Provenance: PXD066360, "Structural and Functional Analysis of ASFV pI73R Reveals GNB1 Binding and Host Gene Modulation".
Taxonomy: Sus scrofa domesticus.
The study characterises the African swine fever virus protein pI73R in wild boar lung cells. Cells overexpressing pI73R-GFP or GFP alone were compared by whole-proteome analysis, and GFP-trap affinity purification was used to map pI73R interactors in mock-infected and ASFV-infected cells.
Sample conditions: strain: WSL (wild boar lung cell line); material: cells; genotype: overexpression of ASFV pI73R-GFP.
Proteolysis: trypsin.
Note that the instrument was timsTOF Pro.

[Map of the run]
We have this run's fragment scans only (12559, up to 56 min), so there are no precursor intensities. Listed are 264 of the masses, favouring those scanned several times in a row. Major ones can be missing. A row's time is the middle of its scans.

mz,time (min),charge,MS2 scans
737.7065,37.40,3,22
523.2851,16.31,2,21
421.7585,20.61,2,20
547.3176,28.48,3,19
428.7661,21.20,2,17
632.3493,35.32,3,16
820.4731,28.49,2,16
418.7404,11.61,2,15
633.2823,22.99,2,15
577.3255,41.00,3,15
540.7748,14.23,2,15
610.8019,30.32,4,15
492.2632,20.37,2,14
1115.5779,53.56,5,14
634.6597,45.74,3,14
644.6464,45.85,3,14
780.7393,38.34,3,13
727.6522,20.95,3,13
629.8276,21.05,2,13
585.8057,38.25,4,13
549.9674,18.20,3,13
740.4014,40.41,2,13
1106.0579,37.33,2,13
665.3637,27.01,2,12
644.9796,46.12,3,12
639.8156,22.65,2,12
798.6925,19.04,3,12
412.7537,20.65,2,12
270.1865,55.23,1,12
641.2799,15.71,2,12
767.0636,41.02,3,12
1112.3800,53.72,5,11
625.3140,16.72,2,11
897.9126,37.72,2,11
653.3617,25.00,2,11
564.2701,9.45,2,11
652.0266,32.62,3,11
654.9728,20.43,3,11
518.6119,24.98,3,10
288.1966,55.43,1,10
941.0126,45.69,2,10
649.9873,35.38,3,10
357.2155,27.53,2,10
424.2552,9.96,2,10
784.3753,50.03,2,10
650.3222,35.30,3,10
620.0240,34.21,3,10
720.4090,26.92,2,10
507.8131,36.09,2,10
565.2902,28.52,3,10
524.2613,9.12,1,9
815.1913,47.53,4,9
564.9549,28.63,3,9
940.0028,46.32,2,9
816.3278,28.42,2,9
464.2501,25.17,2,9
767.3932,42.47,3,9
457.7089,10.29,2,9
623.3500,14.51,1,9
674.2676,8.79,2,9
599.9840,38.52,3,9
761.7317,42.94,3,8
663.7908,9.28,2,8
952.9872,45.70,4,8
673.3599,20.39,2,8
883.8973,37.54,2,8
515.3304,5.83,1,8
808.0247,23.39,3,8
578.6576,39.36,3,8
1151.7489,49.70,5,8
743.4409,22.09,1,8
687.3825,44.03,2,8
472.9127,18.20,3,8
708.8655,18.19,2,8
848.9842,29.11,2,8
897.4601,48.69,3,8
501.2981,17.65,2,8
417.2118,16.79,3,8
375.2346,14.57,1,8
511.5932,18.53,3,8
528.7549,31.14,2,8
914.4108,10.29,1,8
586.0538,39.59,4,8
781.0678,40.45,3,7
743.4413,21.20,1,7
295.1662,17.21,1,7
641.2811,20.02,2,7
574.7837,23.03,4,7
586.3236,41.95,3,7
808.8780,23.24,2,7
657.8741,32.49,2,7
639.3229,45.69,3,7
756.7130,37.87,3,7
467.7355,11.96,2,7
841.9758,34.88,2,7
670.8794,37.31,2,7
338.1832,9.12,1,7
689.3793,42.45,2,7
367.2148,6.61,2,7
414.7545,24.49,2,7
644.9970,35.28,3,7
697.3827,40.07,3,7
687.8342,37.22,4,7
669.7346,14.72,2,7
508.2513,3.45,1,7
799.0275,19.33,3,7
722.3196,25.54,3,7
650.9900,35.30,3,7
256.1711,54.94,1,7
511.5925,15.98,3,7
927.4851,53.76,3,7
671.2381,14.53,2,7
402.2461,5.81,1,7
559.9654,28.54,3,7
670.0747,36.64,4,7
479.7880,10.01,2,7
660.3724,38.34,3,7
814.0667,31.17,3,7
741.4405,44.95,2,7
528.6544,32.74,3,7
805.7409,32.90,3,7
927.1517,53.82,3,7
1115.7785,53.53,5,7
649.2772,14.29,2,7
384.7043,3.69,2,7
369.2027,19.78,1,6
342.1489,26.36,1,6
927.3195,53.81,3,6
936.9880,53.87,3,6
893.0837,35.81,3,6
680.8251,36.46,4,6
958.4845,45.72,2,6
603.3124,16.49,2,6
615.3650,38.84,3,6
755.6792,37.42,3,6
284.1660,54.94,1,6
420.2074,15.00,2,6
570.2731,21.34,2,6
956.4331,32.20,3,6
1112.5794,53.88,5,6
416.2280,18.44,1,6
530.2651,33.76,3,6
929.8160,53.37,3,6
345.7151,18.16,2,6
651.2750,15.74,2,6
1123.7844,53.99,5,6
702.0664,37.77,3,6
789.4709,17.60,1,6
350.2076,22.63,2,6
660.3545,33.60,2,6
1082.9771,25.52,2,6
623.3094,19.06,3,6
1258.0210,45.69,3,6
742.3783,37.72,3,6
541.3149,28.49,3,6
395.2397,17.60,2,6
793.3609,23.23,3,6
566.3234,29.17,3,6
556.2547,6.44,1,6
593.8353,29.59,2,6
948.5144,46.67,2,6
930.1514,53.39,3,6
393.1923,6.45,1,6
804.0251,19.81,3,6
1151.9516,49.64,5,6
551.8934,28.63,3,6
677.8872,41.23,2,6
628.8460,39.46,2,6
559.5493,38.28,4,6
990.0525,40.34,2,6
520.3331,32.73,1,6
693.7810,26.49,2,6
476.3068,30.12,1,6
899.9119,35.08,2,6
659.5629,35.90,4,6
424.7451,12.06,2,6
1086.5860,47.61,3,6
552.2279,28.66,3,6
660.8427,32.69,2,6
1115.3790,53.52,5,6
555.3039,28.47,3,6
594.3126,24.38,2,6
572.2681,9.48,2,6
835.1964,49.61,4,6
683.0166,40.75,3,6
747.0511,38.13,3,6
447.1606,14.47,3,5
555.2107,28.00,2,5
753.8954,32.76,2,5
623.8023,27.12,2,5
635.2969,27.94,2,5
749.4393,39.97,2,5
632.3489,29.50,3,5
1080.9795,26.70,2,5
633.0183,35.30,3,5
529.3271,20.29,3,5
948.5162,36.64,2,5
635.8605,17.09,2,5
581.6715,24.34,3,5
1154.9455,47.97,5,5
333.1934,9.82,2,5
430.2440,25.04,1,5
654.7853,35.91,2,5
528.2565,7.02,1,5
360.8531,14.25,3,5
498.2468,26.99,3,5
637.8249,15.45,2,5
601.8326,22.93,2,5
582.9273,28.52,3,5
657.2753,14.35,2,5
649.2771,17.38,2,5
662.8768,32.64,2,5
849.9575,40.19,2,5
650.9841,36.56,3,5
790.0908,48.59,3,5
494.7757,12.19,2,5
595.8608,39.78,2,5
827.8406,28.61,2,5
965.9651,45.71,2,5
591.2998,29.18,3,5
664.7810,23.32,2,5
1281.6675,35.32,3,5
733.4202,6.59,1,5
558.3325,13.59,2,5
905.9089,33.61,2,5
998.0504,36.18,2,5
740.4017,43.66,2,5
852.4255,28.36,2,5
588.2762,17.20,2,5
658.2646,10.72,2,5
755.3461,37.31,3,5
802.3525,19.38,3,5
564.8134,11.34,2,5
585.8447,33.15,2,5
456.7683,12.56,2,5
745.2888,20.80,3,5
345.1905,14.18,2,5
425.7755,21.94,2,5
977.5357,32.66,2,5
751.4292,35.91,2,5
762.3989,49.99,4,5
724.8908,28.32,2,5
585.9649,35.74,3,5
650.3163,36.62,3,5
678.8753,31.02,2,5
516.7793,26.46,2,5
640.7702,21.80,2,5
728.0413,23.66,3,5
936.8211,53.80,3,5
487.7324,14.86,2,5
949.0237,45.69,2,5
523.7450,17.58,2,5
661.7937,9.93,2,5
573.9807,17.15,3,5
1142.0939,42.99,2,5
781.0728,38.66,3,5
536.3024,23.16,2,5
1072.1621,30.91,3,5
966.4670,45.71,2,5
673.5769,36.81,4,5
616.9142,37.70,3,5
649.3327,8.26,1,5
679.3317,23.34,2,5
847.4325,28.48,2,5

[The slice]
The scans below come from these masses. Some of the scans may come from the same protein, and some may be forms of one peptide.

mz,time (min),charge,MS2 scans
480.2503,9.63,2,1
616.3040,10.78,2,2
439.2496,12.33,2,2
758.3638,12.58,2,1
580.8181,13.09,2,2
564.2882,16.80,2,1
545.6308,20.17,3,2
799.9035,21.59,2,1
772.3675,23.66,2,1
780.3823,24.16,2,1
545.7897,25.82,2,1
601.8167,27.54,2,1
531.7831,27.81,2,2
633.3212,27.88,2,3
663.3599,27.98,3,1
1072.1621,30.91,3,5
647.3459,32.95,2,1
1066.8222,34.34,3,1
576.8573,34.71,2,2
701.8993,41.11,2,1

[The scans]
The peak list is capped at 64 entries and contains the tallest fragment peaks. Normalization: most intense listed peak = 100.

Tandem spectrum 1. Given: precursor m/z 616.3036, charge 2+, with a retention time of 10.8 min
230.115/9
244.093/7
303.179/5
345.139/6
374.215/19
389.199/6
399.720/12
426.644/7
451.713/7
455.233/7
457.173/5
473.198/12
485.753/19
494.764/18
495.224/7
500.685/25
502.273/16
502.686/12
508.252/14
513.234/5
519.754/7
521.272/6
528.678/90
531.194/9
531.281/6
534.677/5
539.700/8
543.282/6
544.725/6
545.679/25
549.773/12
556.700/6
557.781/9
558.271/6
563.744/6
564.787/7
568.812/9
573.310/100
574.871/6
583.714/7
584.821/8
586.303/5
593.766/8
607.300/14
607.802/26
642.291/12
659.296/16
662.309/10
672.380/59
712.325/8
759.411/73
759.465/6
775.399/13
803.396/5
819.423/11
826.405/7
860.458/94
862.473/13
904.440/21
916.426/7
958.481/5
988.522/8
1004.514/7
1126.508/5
Best hit: DGAQTSVAQAQR, 99%
Source protein: Nuclear mitotic apparatus protein 1 (NUMA1, A0A0B8RSH5)
Fragment ions: {"303.179": "y2", "374.215": "y3", "502.273": "y4", "573.310": "y5", "672.380": "y6", "759.411": "y7", "860.458": "y8", "988.522": "y9", "494.764": "y9++", "244.093": "b3", "473.198": "b5", "659.296": "b7", "485.753": "y9-H2O++", "521.272": "y10-H2O++", "712.325": "b8-H2O", "607.300": "p-H2O++", "230.115": "internal QT"}

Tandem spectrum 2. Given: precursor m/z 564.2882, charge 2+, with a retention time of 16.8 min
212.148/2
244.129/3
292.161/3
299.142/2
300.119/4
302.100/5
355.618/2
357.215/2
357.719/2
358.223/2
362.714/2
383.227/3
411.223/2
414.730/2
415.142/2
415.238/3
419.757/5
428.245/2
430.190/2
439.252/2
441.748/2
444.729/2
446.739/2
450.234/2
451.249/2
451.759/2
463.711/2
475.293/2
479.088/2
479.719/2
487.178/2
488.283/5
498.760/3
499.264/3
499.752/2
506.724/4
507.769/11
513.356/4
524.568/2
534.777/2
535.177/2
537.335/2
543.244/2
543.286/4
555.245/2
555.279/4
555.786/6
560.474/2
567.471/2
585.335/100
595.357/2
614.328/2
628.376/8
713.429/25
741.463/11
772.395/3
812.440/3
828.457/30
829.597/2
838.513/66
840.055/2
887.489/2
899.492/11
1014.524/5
Best hit: [Acetyl]-ADADKPEALR, 99%
Source protein: Myelin expression factor 2 (MYEF2, A0A4X1SH79)
Fragment ions: {"488.283": "y4", "585.335": "y5", "713.429": "y6", "357.215": "y6++", "828.457": "y7", "414.730": "y7++", "899.492": "y8", "1014.524": "y9", "507.769": "y9++", "300.119": "b3", "415.142": "b4", "543.244": "b5", "498.760": "y9-H2O++", "555.279": "p-H2O++", "244.129": "internal DK", "302.100": "internal DAD", "411.223": "internal PEAL", "430.190": "internal DADK", "499.264": "y9-H2O++ 13C"}

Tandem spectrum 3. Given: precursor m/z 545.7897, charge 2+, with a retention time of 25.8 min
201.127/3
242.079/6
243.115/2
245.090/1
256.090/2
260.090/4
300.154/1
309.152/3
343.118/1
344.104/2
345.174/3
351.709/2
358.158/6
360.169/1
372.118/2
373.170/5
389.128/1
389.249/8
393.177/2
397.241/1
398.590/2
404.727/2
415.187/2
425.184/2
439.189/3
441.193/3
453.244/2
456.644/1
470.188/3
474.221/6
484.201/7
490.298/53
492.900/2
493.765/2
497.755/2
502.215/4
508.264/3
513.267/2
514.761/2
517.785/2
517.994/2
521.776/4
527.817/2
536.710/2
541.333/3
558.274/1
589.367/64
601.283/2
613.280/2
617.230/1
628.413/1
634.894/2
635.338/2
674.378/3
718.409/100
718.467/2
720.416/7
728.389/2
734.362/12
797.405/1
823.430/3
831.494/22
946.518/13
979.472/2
Best hit: GSDLEVTLTR, 99%
Source protein: Isoleucine--tRNA ligase, cytoplasmic (IARS1, A0A8D0NUF4)
Fragment ions: {"389.249": "y3", "490.298": "y4", "589.367": "y5", "718.409": "y6", "831.494": "y7", "946.518": "y8", "260.090": "b3", "373.170": "b4", "502.215": "b5", "601.283": "b6", "242.079": "b3-H2O", "484.201": "b5-H2O", "797.405": "b8-H2O", "345.174": "a4", "474.221": "a5", "358.158": "internal DLE"}

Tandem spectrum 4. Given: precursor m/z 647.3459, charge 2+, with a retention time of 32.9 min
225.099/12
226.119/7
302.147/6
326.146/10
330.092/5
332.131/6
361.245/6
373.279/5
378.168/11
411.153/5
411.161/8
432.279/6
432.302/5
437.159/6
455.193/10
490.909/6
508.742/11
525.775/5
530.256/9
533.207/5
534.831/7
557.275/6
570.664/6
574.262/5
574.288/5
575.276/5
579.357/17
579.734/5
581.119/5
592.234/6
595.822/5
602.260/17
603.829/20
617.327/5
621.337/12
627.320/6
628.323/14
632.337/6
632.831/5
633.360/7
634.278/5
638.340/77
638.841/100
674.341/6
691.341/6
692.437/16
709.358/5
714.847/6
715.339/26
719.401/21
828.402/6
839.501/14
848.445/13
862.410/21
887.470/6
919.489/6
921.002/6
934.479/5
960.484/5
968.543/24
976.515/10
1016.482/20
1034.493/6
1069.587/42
Best hit: SHTEFIFATIK, 99%
Source protein: Isoleucine--tRNA ligase, cytoplasmic (IARS1, A0A8D0NUF4)
Fragment ions: {"361.245": "y3", "432.279": "y4", "579.357": "y5", "692.437": "y6", "839.501": "y7", "968.543": "y8", "1069.587": "y9", "603.829": "y10++", "225.099": "b2", "326.146": "b3", "455.193": "b4", "602.260": "b5", "715.339": "b6", "862.410": "b7", "1034.493": "b9", "574.288": "b10++", "1016.482": "b9-H2O", "508.742": "b9-H2O++", "574.262": "a5", "638.340": "p-H2O++", "638.841": "p-NH3++", "378.168": "internal TEF"}

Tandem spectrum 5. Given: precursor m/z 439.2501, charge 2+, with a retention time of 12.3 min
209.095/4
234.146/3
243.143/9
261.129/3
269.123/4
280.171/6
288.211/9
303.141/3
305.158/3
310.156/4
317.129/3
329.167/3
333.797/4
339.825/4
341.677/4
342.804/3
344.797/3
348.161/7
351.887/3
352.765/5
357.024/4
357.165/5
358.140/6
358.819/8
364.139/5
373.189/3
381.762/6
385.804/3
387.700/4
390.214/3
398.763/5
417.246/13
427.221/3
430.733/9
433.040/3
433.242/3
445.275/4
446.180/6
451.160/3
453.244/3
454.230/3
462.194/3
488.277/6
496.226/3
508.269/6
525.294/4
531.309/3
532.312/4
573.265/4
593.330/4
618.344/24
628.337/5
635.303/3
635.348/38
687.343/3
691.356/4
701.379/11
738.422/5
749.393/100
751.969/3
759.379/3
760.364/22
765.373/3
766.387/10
Best hit: KNFAELR, 90%
Source protein: Large ribosomal subunit protein uL30 (RPL7, A0A8W4FHN2)
Fragment ions: {"417.246": "y3", "488.277": "y4", "635.348": "y5", "749.393": "y6", "243.143": "b2", "390.214": "b3", "373.189": "b3-NH3", "573.265": "b5-NH3", "430.733": "p-NH3++", "462.194": "internal NFAE"}

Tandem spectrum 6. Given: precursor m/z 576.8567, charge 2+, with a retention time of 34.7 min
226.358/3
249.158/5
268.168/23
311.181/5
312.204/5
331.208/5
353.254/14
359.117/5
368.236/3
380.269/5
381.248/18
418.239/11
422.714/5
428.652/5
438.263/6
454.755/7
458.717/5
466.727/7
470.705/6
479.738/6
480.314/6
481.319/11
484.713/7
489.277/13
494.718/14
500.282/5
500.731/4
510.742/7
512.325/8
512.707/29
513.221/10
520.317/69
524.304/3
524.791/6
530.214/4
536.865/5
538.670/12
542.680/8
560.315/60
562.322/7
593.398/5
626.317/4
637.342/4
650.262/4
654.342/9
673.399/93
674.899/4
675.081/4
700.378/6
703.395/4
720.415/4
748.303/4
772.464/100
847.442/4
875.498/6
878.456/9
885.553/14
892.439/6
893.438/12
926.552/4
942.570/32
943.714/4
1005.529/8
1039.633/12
Best hit: IPGIVIAASGVR, 99%
Source protein: DNA replication licensing factor MCM5 (A0A8D1V3H8)
Fragment ions: {"331.208": "y3", "418.239": "y4", "489.277": "y5", "560.315": "y6", "673.399": "y7", "772.464": "y8", "885.553": "y9", "942.570": "y10", "1039.633": "y11", "520.317": "y11++", "268.168": "b3", "381.248": "b4", "480.314": "b5", "593.398": "b6", "353.254": "a4"}

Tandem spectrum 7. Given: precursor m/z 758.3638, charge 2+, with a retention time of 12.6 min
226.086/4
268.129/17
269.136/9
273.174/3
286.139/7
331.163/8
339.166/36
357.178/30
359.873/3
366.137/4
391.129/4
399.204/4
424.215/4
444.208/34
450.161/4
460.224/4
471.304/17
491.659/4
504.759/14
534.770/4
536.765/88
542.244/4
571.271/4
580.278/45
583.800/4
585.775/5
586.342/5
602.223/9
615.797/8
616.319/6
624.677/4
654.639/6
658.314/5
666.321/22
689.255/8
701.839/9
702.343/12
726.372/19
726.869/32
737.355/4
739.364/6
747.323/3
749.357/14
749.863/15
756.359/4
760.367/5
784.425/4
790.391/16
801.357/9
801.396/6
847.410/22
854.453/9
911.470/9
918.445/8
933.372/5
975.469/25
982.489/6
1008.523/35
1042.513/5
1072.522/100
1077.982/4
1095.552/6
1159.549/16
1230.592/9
Best hit: [Acetyl]-AATASPGAGGM[Oxidation]DAKPR, 99%
Source protein: Mitochondrial 2-oxoglutarate/malate carrier protein (SLC25A11, A0A0B8RT73)
Fragment ions: {"471.304": "y4", "790.391": "y7", "847.410": "y8", "918.445": "y9", "975.469": "y10", "1072.522": "y11", "536.765": "y11++", "1159.549": "y12", "580.278": "y12++", "1230.592": "y13", "615.797": "y13++", "666.321": "y14++", "701.839": "y15++", "286.139": "b3", "357.178": "b4", "444.208": "b5", "854.453": "y9-CH4SO", "911.470": "y10-CH4SO", "1008.523": "y11-CH4SO", "1095.552": "y12-CH4SO", "571.271": "y12-H2O++", "583.800": "y13-CH4SO++", "268.129": "b3-H2O", "339.166": "b4-H2O", "749.357": "p-H2O++", "331.163": "internal ATAS", "391.129": "internal GM[Oxidation]DA", "702.343": "y15++ 13C", "749.863": "p-H2O++ 13C"}

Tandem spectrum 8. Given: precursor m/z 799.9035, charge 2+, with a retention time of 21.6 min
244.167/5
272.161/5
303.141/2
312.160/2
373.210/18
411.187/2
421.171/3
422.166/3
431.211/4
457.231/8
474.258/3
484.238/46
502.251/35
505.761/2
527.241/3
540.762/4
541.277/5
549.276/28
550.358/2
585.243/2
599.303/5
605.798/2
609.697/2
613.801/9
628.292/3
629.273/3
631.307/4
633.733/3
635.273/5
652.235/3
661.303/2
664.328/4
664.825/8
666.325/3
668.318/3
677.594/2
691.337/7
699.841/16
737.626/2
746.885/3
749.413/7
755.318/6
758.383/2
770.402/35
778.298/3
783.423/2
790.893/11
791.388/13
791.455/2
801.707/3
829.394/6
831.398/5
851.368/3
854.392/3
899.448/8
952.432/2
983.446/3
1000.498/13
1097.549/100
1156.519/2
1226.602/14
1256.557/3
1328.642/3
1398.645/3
Best hit: SLATEPTEPNSEVPK, 99%
Source protein: FERM, ARHGEF and pleckstrin domain-containing protein 1 (A0A480LGS0)
Fragment ions: {"244.167": "y2", "770.402": "y7", "899.448": "y8", "1000.498": "y9", "1097.549": "y10", "549.276": "y10++", "1226.602": "y11", "613.801": "y11++", "664.328": "y12++", "699.841": "y13++", "272.161": "b3", "373.210": "b4", "502.251": "b5", "599.303": "b6", "829.394": "b8", "1256.557": "b12", "540.762": "y10-NH3++", "691.337": "y13-NH3++", "484.238": "b5-H2O", "474.258": "a5", "790.893": "p-H2O++", "791.388": "p-NH3++"}

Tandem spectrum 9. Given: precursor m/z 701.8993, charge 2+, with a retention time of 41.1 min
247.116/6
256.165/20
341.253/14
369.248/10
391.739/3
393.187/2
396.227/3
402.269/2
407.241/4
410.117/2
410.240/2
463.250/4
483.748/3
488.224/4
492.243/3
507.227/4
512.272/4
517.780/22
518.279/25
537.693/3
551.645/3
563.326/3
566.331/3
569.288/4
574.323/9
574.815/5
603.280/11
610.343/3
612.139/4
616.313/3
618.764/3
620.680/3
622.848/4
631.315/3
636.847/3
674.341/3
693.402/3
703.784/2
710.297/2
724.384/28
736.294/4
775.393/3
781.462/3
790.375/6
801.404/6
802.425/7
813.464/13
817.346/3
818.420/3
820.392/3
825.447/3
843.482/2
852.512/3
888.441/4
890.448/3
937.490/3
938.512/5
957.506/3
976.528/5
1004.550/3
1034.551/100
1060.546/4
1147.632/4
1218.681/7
Best hit: LAALPNVYEVVSK, 90%
Source protein: DNA replication licensing factor MCM5 (A0A8D1V3H8)
Fragment ions: {"724.384": "y6", "937.490": "y8", "1034.551": "y9", "517.780": "y9++", "1147.632": "y10", "574.323": "y10++", "1218.681": "y11", "256.165": "b3", "369.248": "b4", "636.847": "y12-NH3++", "825.447": "b8-NH3", "341.253": "a4", "396.227": "internal ALPN", "603.280": "internal PNVYE", "518.279": "y9++ 13C"}

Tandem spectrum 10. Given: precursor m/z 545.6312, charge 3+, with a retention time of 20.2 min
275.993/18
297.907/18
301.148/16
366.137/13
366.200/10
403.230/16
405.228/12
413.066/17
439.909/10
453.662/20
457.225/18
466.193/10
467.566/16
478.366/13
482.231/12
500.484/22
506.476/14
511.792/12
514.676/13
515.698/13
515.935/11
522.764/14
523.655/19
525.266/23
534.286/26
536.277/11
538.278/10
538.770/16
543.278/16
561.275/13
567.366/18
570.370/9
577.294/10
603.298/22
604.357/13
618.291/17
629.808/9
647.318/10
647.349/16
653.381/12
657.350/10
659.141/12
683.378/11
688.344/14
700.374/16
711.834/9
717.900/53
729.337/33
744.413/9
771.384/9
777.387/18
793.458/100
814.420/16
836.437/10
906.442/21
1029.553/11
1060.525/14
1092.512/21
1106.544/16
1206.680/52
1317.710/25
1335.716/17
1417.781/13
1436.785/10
Best hit: AEVEGKDLPEHAVLK, 99%
Source protein: Heterogeneous nuclear ribonucleoprotein U (A0A4X1T3W7)
Fragment ions: {"567.366": "y5", "793.458": "y7", "1206.680": "y11", "1335.716": "y12", "717.900": "y13++", "729.337": "b7", "603.298": "b11++", "688.344": "b13++", "1317.710": "y12-H2O", "1417.781": "y13-NH3", "629.808": "b12-H2O++", "301.148": "internal GKD", "647.349": "internal PEHAVL"}

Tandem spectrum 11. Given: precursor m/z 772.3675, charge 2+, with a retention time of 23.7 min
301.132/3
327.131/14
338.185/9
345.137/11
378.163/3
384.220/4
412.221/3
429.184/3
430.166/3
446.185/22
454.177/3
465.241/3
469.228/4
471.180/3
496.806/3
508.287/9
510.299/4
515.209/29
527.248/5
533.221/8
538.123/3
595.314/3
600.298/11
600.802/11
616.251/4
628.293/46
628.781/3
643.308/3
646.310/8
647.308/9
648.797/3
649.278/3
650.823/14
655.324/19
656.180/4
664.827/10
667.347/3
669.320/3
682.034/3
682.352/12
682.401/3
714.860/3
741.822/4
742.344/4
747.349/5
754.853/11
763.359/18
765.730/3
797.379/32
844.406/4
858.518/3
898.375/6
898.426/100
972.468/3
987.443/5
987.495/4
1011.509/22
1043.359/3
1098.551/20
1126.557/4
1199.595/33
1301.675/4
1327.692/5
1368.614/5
Best hit: DTQTSITDSSAVYR, 99%
Source protein: Signal recognition particle receptor subunit beta (A0A8D1UFE7)
Fragment ions: {"338.185": "y2", "508.287": "y4", "595.314": "y5", "682.352": "y6", "797.379": "y7", "898.426": "y8", "1011.509": "y9", "1098.551": "y10", "1199.595": "y11", "600.298": "y11++", "714.860": "y13++", "345.137": "b3", "446.185": "b4", "533.221": "b5", "646.310": "b6", "747.349": "b7", "655.324": "y12-H2O++", "327.131": "b3-H2O", "515.209": "b5-H2O", "628.293": "b6-H2O", "763.359": "p-H2O++", "600.802": "y11++ 13C"}

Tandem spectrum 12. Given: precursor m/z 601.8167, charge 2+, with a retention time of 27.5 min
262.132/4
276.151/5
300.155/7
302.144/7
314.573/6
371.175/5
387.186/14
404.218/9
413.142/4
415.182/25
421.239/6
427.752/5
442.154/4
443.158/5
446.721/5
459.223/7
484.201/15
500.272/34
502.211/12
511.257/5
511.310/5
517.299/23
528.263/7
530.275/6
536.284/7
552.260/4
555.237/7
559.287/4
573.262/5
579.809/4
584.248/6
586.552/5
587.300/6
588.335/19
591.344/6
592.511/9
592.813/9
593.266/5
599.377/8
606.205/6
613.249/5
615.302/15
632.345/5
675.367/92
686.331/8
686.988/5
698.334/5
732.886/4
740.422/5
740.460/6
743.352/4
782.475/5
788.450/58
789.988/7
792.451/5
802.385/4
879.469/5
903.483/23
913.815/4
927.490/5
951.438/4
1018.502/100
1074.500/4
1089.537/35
Best hit: LADDLSALQEK, 99%
Source protein: Nuclear mitotic apparatus protein 1 (NUMA1, A0A0B8RSH5)
Fragment ions: {"276.151": "y2", "404.218": "y3", "517.299": "y4", "588.335": "y5", "675.367": "y6", "788.450": "y7", "903.483": "y8", "1018.502": "y9", "1089.537": "y10", "300.155": "b3", "415.182": "b4", "528.263": "b5", "615.302": "b6", "686.331": "b7", "927.490": "b9", "387.186": "y3-NH3", "500.272": "y4-NH3", "587.300": "a6", "592.813": "p-H2O++"}

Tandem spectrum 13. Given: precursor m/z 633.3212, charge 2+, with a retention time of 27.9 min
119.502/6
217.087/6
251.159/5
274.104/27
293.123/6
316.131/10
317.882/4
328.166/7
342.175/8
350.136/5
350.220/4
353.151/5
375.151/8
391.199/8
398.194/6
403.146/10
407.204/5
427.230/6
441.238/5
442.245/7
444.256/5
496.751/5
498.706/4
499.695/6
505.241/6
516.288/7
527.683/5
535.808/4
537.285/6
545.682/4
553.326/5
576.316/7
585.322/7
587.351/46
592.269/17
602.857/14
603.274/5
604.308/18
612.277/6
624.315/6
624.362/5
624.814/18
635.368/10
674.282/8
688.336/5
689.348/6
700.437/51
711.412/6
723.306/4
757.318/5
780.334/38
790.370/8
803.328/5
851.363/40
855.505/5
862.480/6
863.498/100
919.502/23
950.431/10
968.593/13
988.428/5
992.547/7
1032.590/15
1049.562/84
Best hit: SEGEYLNNVIK, 99%
Source protein: Isoleucine--tRNA ligase, cytoplasmic (IARS1, A0A8D0NUF4)
Fragment ions: {"587.351": "y5", "700.437": "y6", "863.498": "y7", "992.547": "y8", "1049.562": "y9", "274.104": "b3", "403.146": "b4", "988.428": "b9-H2O", "375.151": "a4", "624.315": "p-H2O++", "624.814": "p-NH3++", "342.175": "internal LNN", "350.136": "internal GEY", "391.199": "internal YLN", "505.241": "internal YLNN"}

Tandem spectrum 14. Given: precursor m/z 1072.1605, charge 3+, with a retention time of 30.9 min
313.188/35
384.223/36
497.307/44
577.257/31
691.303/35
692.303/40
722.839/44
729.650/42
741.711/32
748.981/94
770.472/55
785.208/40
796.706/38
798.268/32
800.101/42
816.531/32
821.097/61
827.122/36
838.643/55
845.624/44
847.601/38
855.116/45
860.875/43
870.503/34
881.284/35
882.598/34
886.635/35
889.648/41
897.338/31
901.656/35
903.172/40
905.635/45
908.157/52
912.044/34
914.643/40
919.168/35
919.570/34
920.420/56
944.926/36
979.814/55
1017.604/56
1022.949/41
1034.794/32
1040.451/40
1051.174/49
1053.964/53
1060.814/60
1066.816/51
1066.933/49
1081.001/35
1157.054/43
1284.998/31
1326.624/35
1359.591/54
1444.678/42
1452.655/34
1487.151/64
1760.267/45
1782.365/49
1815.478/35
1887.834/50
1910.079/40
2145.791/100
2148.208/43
Best hit: LQAALDDEEAGGRPAM[Oxidation]EPGNGSLDLGGDSAER, 90%
Source protein: Heterogeneous nuclear ribonucleoprotein U (A0A4X1T3W7)
Fragment ions: {"577.257": "y5", "691.303": "y7", "1444.678": "y15", "722.839": "y15++", "860.875": "y17++", "944.926": "y19++", "1359.591": "y27++", "1487.151": "y30++", "313.188": "b3", "384.223": "b4", "497.307": "b5", "1326.624": "b13"}

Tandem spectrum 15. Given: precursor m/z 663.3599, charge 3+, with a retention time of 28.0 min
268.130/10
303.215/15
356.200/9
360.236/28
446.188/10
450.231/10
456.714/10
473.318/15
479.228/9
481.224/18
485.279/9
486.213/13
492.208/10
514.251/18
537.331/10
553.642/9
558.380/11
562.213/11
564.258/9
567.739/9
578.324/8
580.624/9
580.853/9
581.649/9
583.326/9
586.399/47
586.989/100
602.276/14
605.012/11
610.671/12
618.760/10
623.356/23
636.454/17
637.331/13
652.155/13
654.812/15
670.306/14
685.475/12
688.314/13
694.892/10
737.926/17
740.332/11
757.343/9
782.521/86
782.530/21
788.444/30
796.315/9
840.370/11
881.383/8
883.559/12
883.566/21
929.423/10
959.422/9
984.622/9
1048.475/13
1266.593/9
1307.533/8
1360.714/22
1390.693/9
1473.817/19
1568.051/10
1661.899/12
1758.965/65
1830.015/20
Best hit: SAAPSTLDSSSTTPVLLGRK, 99%
Source protein: Signal recognition particle receptor subunit beta (A0A8D1UFE7)
Fragment ions: {"303.215": "y2", "360.236": "y3", "473.318": "y4", "586.399": "y5", "685.475": "y6", "782.521": "y7", "883.566": "y8", "984.622": "y9", "623.356": "y12++", "1473.817": "y14", "1661.899": "y16", "1758.965": "y17", "586.989": "y17+++", "1830.015": "y18", "610.671": "y18+++", "514.251": "internal PSTLD"}

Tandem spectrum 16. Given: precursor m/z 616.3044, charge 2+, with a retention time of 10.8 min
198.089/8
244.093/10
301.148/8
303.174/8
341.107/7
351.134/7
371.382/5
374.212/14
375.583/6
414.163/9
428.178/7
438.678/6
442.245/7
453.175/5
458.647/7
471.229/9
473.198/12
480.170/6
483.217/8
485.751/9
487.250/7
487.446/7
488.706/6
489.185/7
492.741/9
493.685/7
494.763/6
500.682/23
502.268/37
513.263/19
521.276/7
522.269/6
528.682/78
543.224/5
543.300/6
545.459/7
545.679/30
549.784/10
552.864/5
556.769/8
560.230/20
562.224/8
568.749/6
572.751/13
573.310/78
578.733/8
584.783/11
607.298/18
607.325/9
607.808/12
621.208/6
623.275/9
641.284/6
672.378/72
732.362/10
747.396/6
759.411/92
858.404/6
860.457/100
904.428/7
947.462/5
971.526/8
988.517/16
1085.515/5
Same precursor as scan 1 and at about the same time. Shared peaks include that scan's y3, y4, y5, y6, y7, y8, y9 and y9++.
Best hit: DGAQTSVAQAQR, 99%
Source protein: Nuclear mitotic apparatus protein 1 (NUMA1, A0A0B8RSH5)
Fragment ions: {"303.174": "y2", "374.212": "y3", "502.268": "y4", "573.310": "y5", "672.378": "y6", "759.411": "y7", "860.457": "y8", "988.517": "y9", "494.763": "y9++", "244.093": "b3", "473.198": "b5", "560.230": "b6", "858.404": "b9", "485.751": "y9-H2O++", "521.276": "y10-H2O++", "549.784": "y11-H2O++", "641.284": "b7-H2O", "607.298": "p-H2O++", "301.148": "internal AQT"}

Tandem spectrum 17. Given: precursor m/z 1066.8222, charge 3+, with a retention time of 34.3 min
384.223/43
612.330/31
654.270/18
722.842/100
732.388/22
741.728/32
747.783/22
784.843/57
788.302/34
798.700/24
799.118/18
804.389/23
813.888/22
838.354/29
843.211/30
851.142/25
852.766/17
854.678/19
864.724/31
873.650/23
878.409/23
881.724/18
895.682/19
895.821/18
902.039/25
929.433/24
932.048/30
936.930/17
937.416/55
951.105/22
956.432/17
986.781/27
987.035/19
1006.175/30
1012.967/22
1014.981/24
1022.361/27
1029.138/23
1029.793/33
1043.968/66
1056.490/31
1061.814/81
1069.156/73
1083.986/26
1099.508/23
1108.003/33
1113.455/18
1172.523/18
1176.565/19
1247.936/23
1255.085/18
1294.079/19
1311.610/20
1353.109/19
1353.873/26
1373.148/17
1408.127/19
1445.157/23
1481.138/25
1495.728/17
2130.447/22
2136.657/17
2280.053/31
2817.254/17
Against scan 14, this peptide measures about 16.01 Da lighter. Recurring here: scan 14's b4 and y15++. Moved by the same mass, divided by the ion's charge: that scan's y19++ to 936.930.
Best hit: LQAALDDEEAGGRPAMEPGNGSLDLGGDSAER, 90%
Source protein: Heterogeneous nuclear ribonucleoprotein U (A0A4X1T3W7)
Fragment ions: {"804.389": "y8", "1176.565": "y12", "722.842": "y15++", "936.930": "y19++", "1014.981": "y20++", "1294.079": "y26++", "1408.127": "y28++", "1029.138": "y31+++", "384.223": "b4", "612.330": "b6", "1056.490": "b10", "1083.986": "b22++", "2280.053": "b23", "1311.610": "b27++"}

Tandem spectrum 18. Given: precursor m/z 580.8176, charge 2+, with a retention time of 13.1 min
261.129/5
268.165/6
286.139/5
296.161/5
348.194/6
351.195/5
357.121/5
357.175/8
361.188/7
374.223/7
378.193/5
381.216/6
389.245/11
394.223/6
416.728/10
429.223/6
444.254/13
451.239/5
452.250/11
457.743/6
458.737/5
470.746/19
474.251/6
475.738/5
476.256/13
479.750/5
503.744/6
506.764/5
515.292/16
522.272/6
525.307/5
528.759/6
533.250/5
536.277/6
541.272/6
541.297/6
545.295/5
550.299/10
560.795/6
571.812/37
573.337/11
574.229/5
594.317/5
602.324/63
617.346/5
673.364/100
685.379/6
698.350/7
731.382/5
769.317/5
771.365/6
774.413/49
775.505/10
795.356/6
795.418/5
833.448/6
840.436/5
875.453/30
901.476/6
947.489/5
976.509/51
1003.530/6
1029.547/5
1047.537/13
Best hit: IATTTASAATPR, 99%
Source protein: Nuclear mitotic apparatus protein 1 (NUMA1, A0A0B8RSH5)
Fragment ions: {"444.254": "y4", "515.292": "y5", "602.324": "y6", "673.364": "y7", "774.413": "y8", "875.453": "y9", "976.509": "y10", "1047.537": "y11", "429.223": "y9-H2O++", "479.750": "y10-H2O++", "1029.547": "y11-H2O", "268.165": "b3-H2O", "541.297": "b6-H2O", "571.812": "p-H2O++"}

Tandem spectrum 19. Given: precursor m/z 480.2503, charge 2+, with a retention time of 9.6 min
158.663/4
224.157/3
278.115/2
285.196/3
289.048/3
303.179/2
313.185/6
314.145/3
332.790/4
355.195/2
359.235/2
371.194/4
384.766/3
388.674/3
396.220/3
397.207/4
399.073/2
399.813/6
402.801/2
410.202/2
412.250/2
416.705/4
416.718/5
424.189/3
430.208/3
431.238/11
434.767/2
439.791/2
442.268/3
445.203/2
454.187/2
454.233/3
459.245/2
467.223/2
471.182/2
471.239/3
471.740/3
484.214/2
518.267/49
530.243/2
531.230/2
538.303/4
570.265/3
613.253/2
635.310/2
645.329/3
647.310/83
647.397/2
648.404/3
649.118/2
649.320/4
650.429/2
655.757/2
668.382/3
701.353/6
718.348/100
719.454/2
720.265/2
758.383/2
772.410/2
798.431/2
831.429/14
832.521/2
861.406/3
Best hit: GALAESGAGAR, 99%
Source protein: Small ribosomal subunit protein uS5m (A0A480YLY2)
Fragment ions: {"303.179": "y3", "431.238": "y5", "518.267": "y6", "647.310": "y7", "718.348": "y8", "831.429": "y9", "313.185": "b4", "471.239": "p-H2O++", "471.740": "p-NH3++"}

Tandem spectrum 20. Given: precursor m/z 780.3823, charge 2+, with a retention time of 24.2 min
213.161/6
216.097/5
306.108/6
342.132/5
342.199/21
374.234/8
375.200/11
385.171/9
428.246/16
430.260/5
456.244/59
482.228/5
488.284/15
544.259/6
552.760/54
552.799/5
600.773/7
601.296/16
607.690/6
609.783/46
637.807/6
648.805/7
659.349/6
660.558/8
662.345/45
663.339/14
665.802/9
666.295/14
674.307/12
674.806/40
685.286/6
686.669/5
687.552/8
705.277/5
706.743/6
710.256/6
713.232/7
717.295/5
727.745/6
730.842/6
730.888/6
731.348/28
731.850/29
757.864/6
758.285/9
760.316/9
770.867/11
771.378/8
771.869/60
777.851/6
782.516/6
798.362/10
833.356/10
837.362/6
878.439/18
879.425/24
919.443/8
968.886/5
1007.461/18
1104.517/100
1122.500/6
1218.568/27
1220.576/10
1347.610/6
Best hit: VLENPEDTSSLEAR, 99%
Source protein: Small ribosomal subunit protein uS15m (MRPS15, A0A8D0WNC9)
Fragment ions: {"375.200": "y3", "488.284": "y4", "662.345": "y6", "878.439": "y8", "1007.461": "y9", "1104.517": "y10", "552.760": "y10++", "1218.568": "y11", "609.783": "y11++", "1347.610": "y12", "674.307": "y12++", "730.842": "y13++", "213.161": "b2", "342.199": "b3", "456.244": "b4", "544.259": "y10-NH3++", "600.773": "y11-H2O++", "665.802": "y12-NH3++", "771.378": "p-H2O++", "771.869": "p-NH3++", "342.132": "internal PED"}

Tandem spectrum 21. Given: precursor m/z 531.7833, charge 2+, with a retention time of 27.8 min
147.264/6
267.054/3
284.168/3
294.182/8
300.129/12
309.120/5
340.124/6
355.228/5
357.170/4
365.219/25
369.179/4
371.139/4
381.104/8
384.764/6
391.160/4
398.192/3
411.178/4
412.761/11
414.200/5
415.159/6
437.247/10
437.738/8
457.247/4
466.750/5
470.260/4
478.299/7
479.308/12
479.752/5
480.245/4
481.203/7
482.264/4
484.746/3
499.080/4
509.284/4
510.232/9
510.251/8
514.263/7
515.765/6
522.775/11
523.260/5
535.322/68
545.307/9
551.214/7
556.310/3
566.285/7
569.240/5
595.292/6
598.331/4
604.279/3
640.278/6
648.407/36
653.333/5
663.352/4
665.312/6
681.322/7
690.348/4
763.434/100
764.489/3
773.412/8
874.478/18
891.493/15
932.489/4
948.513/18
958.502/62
Best hit: NGQDLGIAFK, 99%
Source protein: Heterogeneous nuclear ribonucleoprotein U (A0A4X1T3W7)
Fragment ions: {"294.182": "y2", "365.219": "y3", "478.299": "y4", "535.322": "y5", "648.407": "y6", "763.434": "y7", "891.493": "y8", "948.513": "y9", "300.129": "b3", "415.159": "b4", "437.247": "y8-H2O++", "437.738": "y8-NH3++", "510.232": "b5-H2O", "681.322": "b7-NH3", "522.775": "p-H2O++", "414.200": "internal GQDL"}

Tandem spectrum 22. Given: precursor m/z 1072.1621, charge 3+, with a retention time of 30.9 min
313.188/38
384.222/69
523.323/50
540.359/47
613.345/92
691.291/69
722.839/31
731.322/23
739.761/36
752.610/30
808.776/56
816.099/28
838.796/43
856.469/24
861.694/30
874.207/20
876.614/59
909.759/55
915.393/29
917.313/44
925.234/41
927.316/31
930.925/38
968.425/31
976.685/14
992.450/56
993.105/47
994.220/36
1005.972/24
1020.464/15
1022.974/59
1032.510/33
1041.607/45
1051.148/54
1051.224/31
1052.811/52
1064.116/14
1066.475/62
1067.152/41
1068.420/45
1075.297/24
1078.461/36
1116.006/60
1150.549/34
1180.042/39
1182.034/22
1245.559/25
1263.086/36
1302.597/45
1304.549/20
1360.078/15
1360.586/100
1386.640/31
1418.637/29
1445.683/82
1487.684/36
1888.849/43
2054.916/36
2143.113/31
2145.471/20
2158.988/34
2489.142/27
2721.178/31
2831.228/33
Same precursor as scan 14 and at about the same time. Recurring here: that scan's b3, b4, y7 and y15++.
Best hit: LQAALDDEEAGGRPAM[Oxidation]EPGNGSLDLGGDSAER, 90%
Source protein: Heterogeneous nuclear ribonucleoprotein U (A0A4X1T3W7)
Fragment ions: {"691.291": "y7", "1032.510": "y10", "722.839": "y15++", "1888.849": "y19", "1022.974": "y20++", "2158.988": "y22", "1180.042": "y24++", "2831.228": "y28", "313.188": "b3", "384.222": "b4", "968.425": "b9-NH3", "1066.475": "p-NH3+++"}

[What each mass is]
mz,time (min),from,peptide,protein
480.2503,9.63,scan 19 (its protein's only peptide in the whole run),GALAESGAGAR,Small ribosomal subunit protein uS5m (A0A480YLY2) (rests on one peptide)
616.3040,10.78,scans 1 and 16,DGAQTSVAQAQR,NUMA1
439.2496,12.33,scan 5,KNFAELR,RPL7
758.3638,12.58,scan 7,[Acetyl]-AATASPGAGGM[Oxidation]DAKPR,SLC25A11
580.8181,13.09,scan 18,IATTTASAATPR,NUMA1
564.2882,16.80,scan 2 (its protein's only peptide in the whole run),[Acetyl]-ADADKPEALR,MYEF2 (rests on one peptide)
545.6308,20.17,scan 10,AEVEGKDLPEHAVLK,Heterogeneous nuclear ribonucleoprotein U (A0A4X1T3W7)
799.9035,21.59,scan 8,SLATEPTEPNSEVPK,"FERM, ARHGEF and pleckstrin domain-containing protein 1 (A0A480LGS0)"
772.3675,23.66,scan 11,DTQTSITDSSAVYR,Signal recognition particle receptor subunit beta (A0A8D1UFE7)
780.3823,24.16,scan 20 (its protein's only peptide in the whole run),VLENPEDTSSLEAR,MRPS15 (rests on one peptide)
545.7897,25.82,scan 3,GSDLEVTLTR,IARS1
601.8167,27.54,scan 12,LADDLSALQEK,NUMA1
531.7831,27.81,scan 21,NGQDLGIAFK,Heterogeneous nuclear ribonucleoprotein U (A0A4X1T3W7)
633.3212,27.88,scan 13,SEGEYLNNVIK,IARS1
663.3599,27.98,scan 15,SAAPSTLDSSSTTPVLLGRK,Signal recognition particle receptor subunit beta (A0A8D1UFE7)
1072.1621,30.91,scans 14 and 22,LQAALDDEEAGGRPAM[Oxidation]EPGNGSLDLGGDSAER,Heterogeneous nuclear ribonucleoprotein U (A0A4X1T3W7)
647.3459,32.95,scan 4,SHTEFIFATIK,IARS1
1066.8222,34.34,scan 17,LQAALDDEEAGGRPAMEPGNGSLDLGGDSAER,Heterogeneous nuclear ribonucleoprotein U (A0A4X1T3W7)
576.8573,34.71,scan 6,IPGIVIAASGVR,DNA replication licensing factor MCM5 (A0A8D1V3H8)
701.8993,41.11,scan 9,LAALPNVYEVVSK,DNA replication licensing factor MCM5 (A0A8D1V3H8)

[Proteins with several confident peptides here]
- Scans 1, 12, 16 and 18: 3 peptides of Nuclear mitotic apparatus protein 1 (NUMA1, A0A0B8RSH5). These scans cover residues 624-635, 884-894 and 2070-2081 of its 2088 residues.
- Scans 3, 4 and 13: 3 peptides of Isoleucine--tRNA ligase, cytoplasmic (IARS1, A0A8D0NUF4). These scans cover residues 1017-1038 and 1062-1071 of its 1262 residues.
- Scans 6 and 9: 2 peptides of DNA replication licensing factor MCM5 (A0A8D1V3H8). These scans cover residues 151-162 and 325-337 of its 798 residues.
- Scans 10, 14, 17, 21 and 22: 3 peptides of Heterogeneous nuclear ribonucleoprotein U (A0A4X1T3W7). These scans cover residues 38-69, 424-433 and 621-635 of its 825 residues.
- Scans 11 and 15: 2 peptides of Signal recognition particle receptor subunit beta (A0A8D1UFE7). These scans cover residues 163-176 and 281-300 of its 343 residues.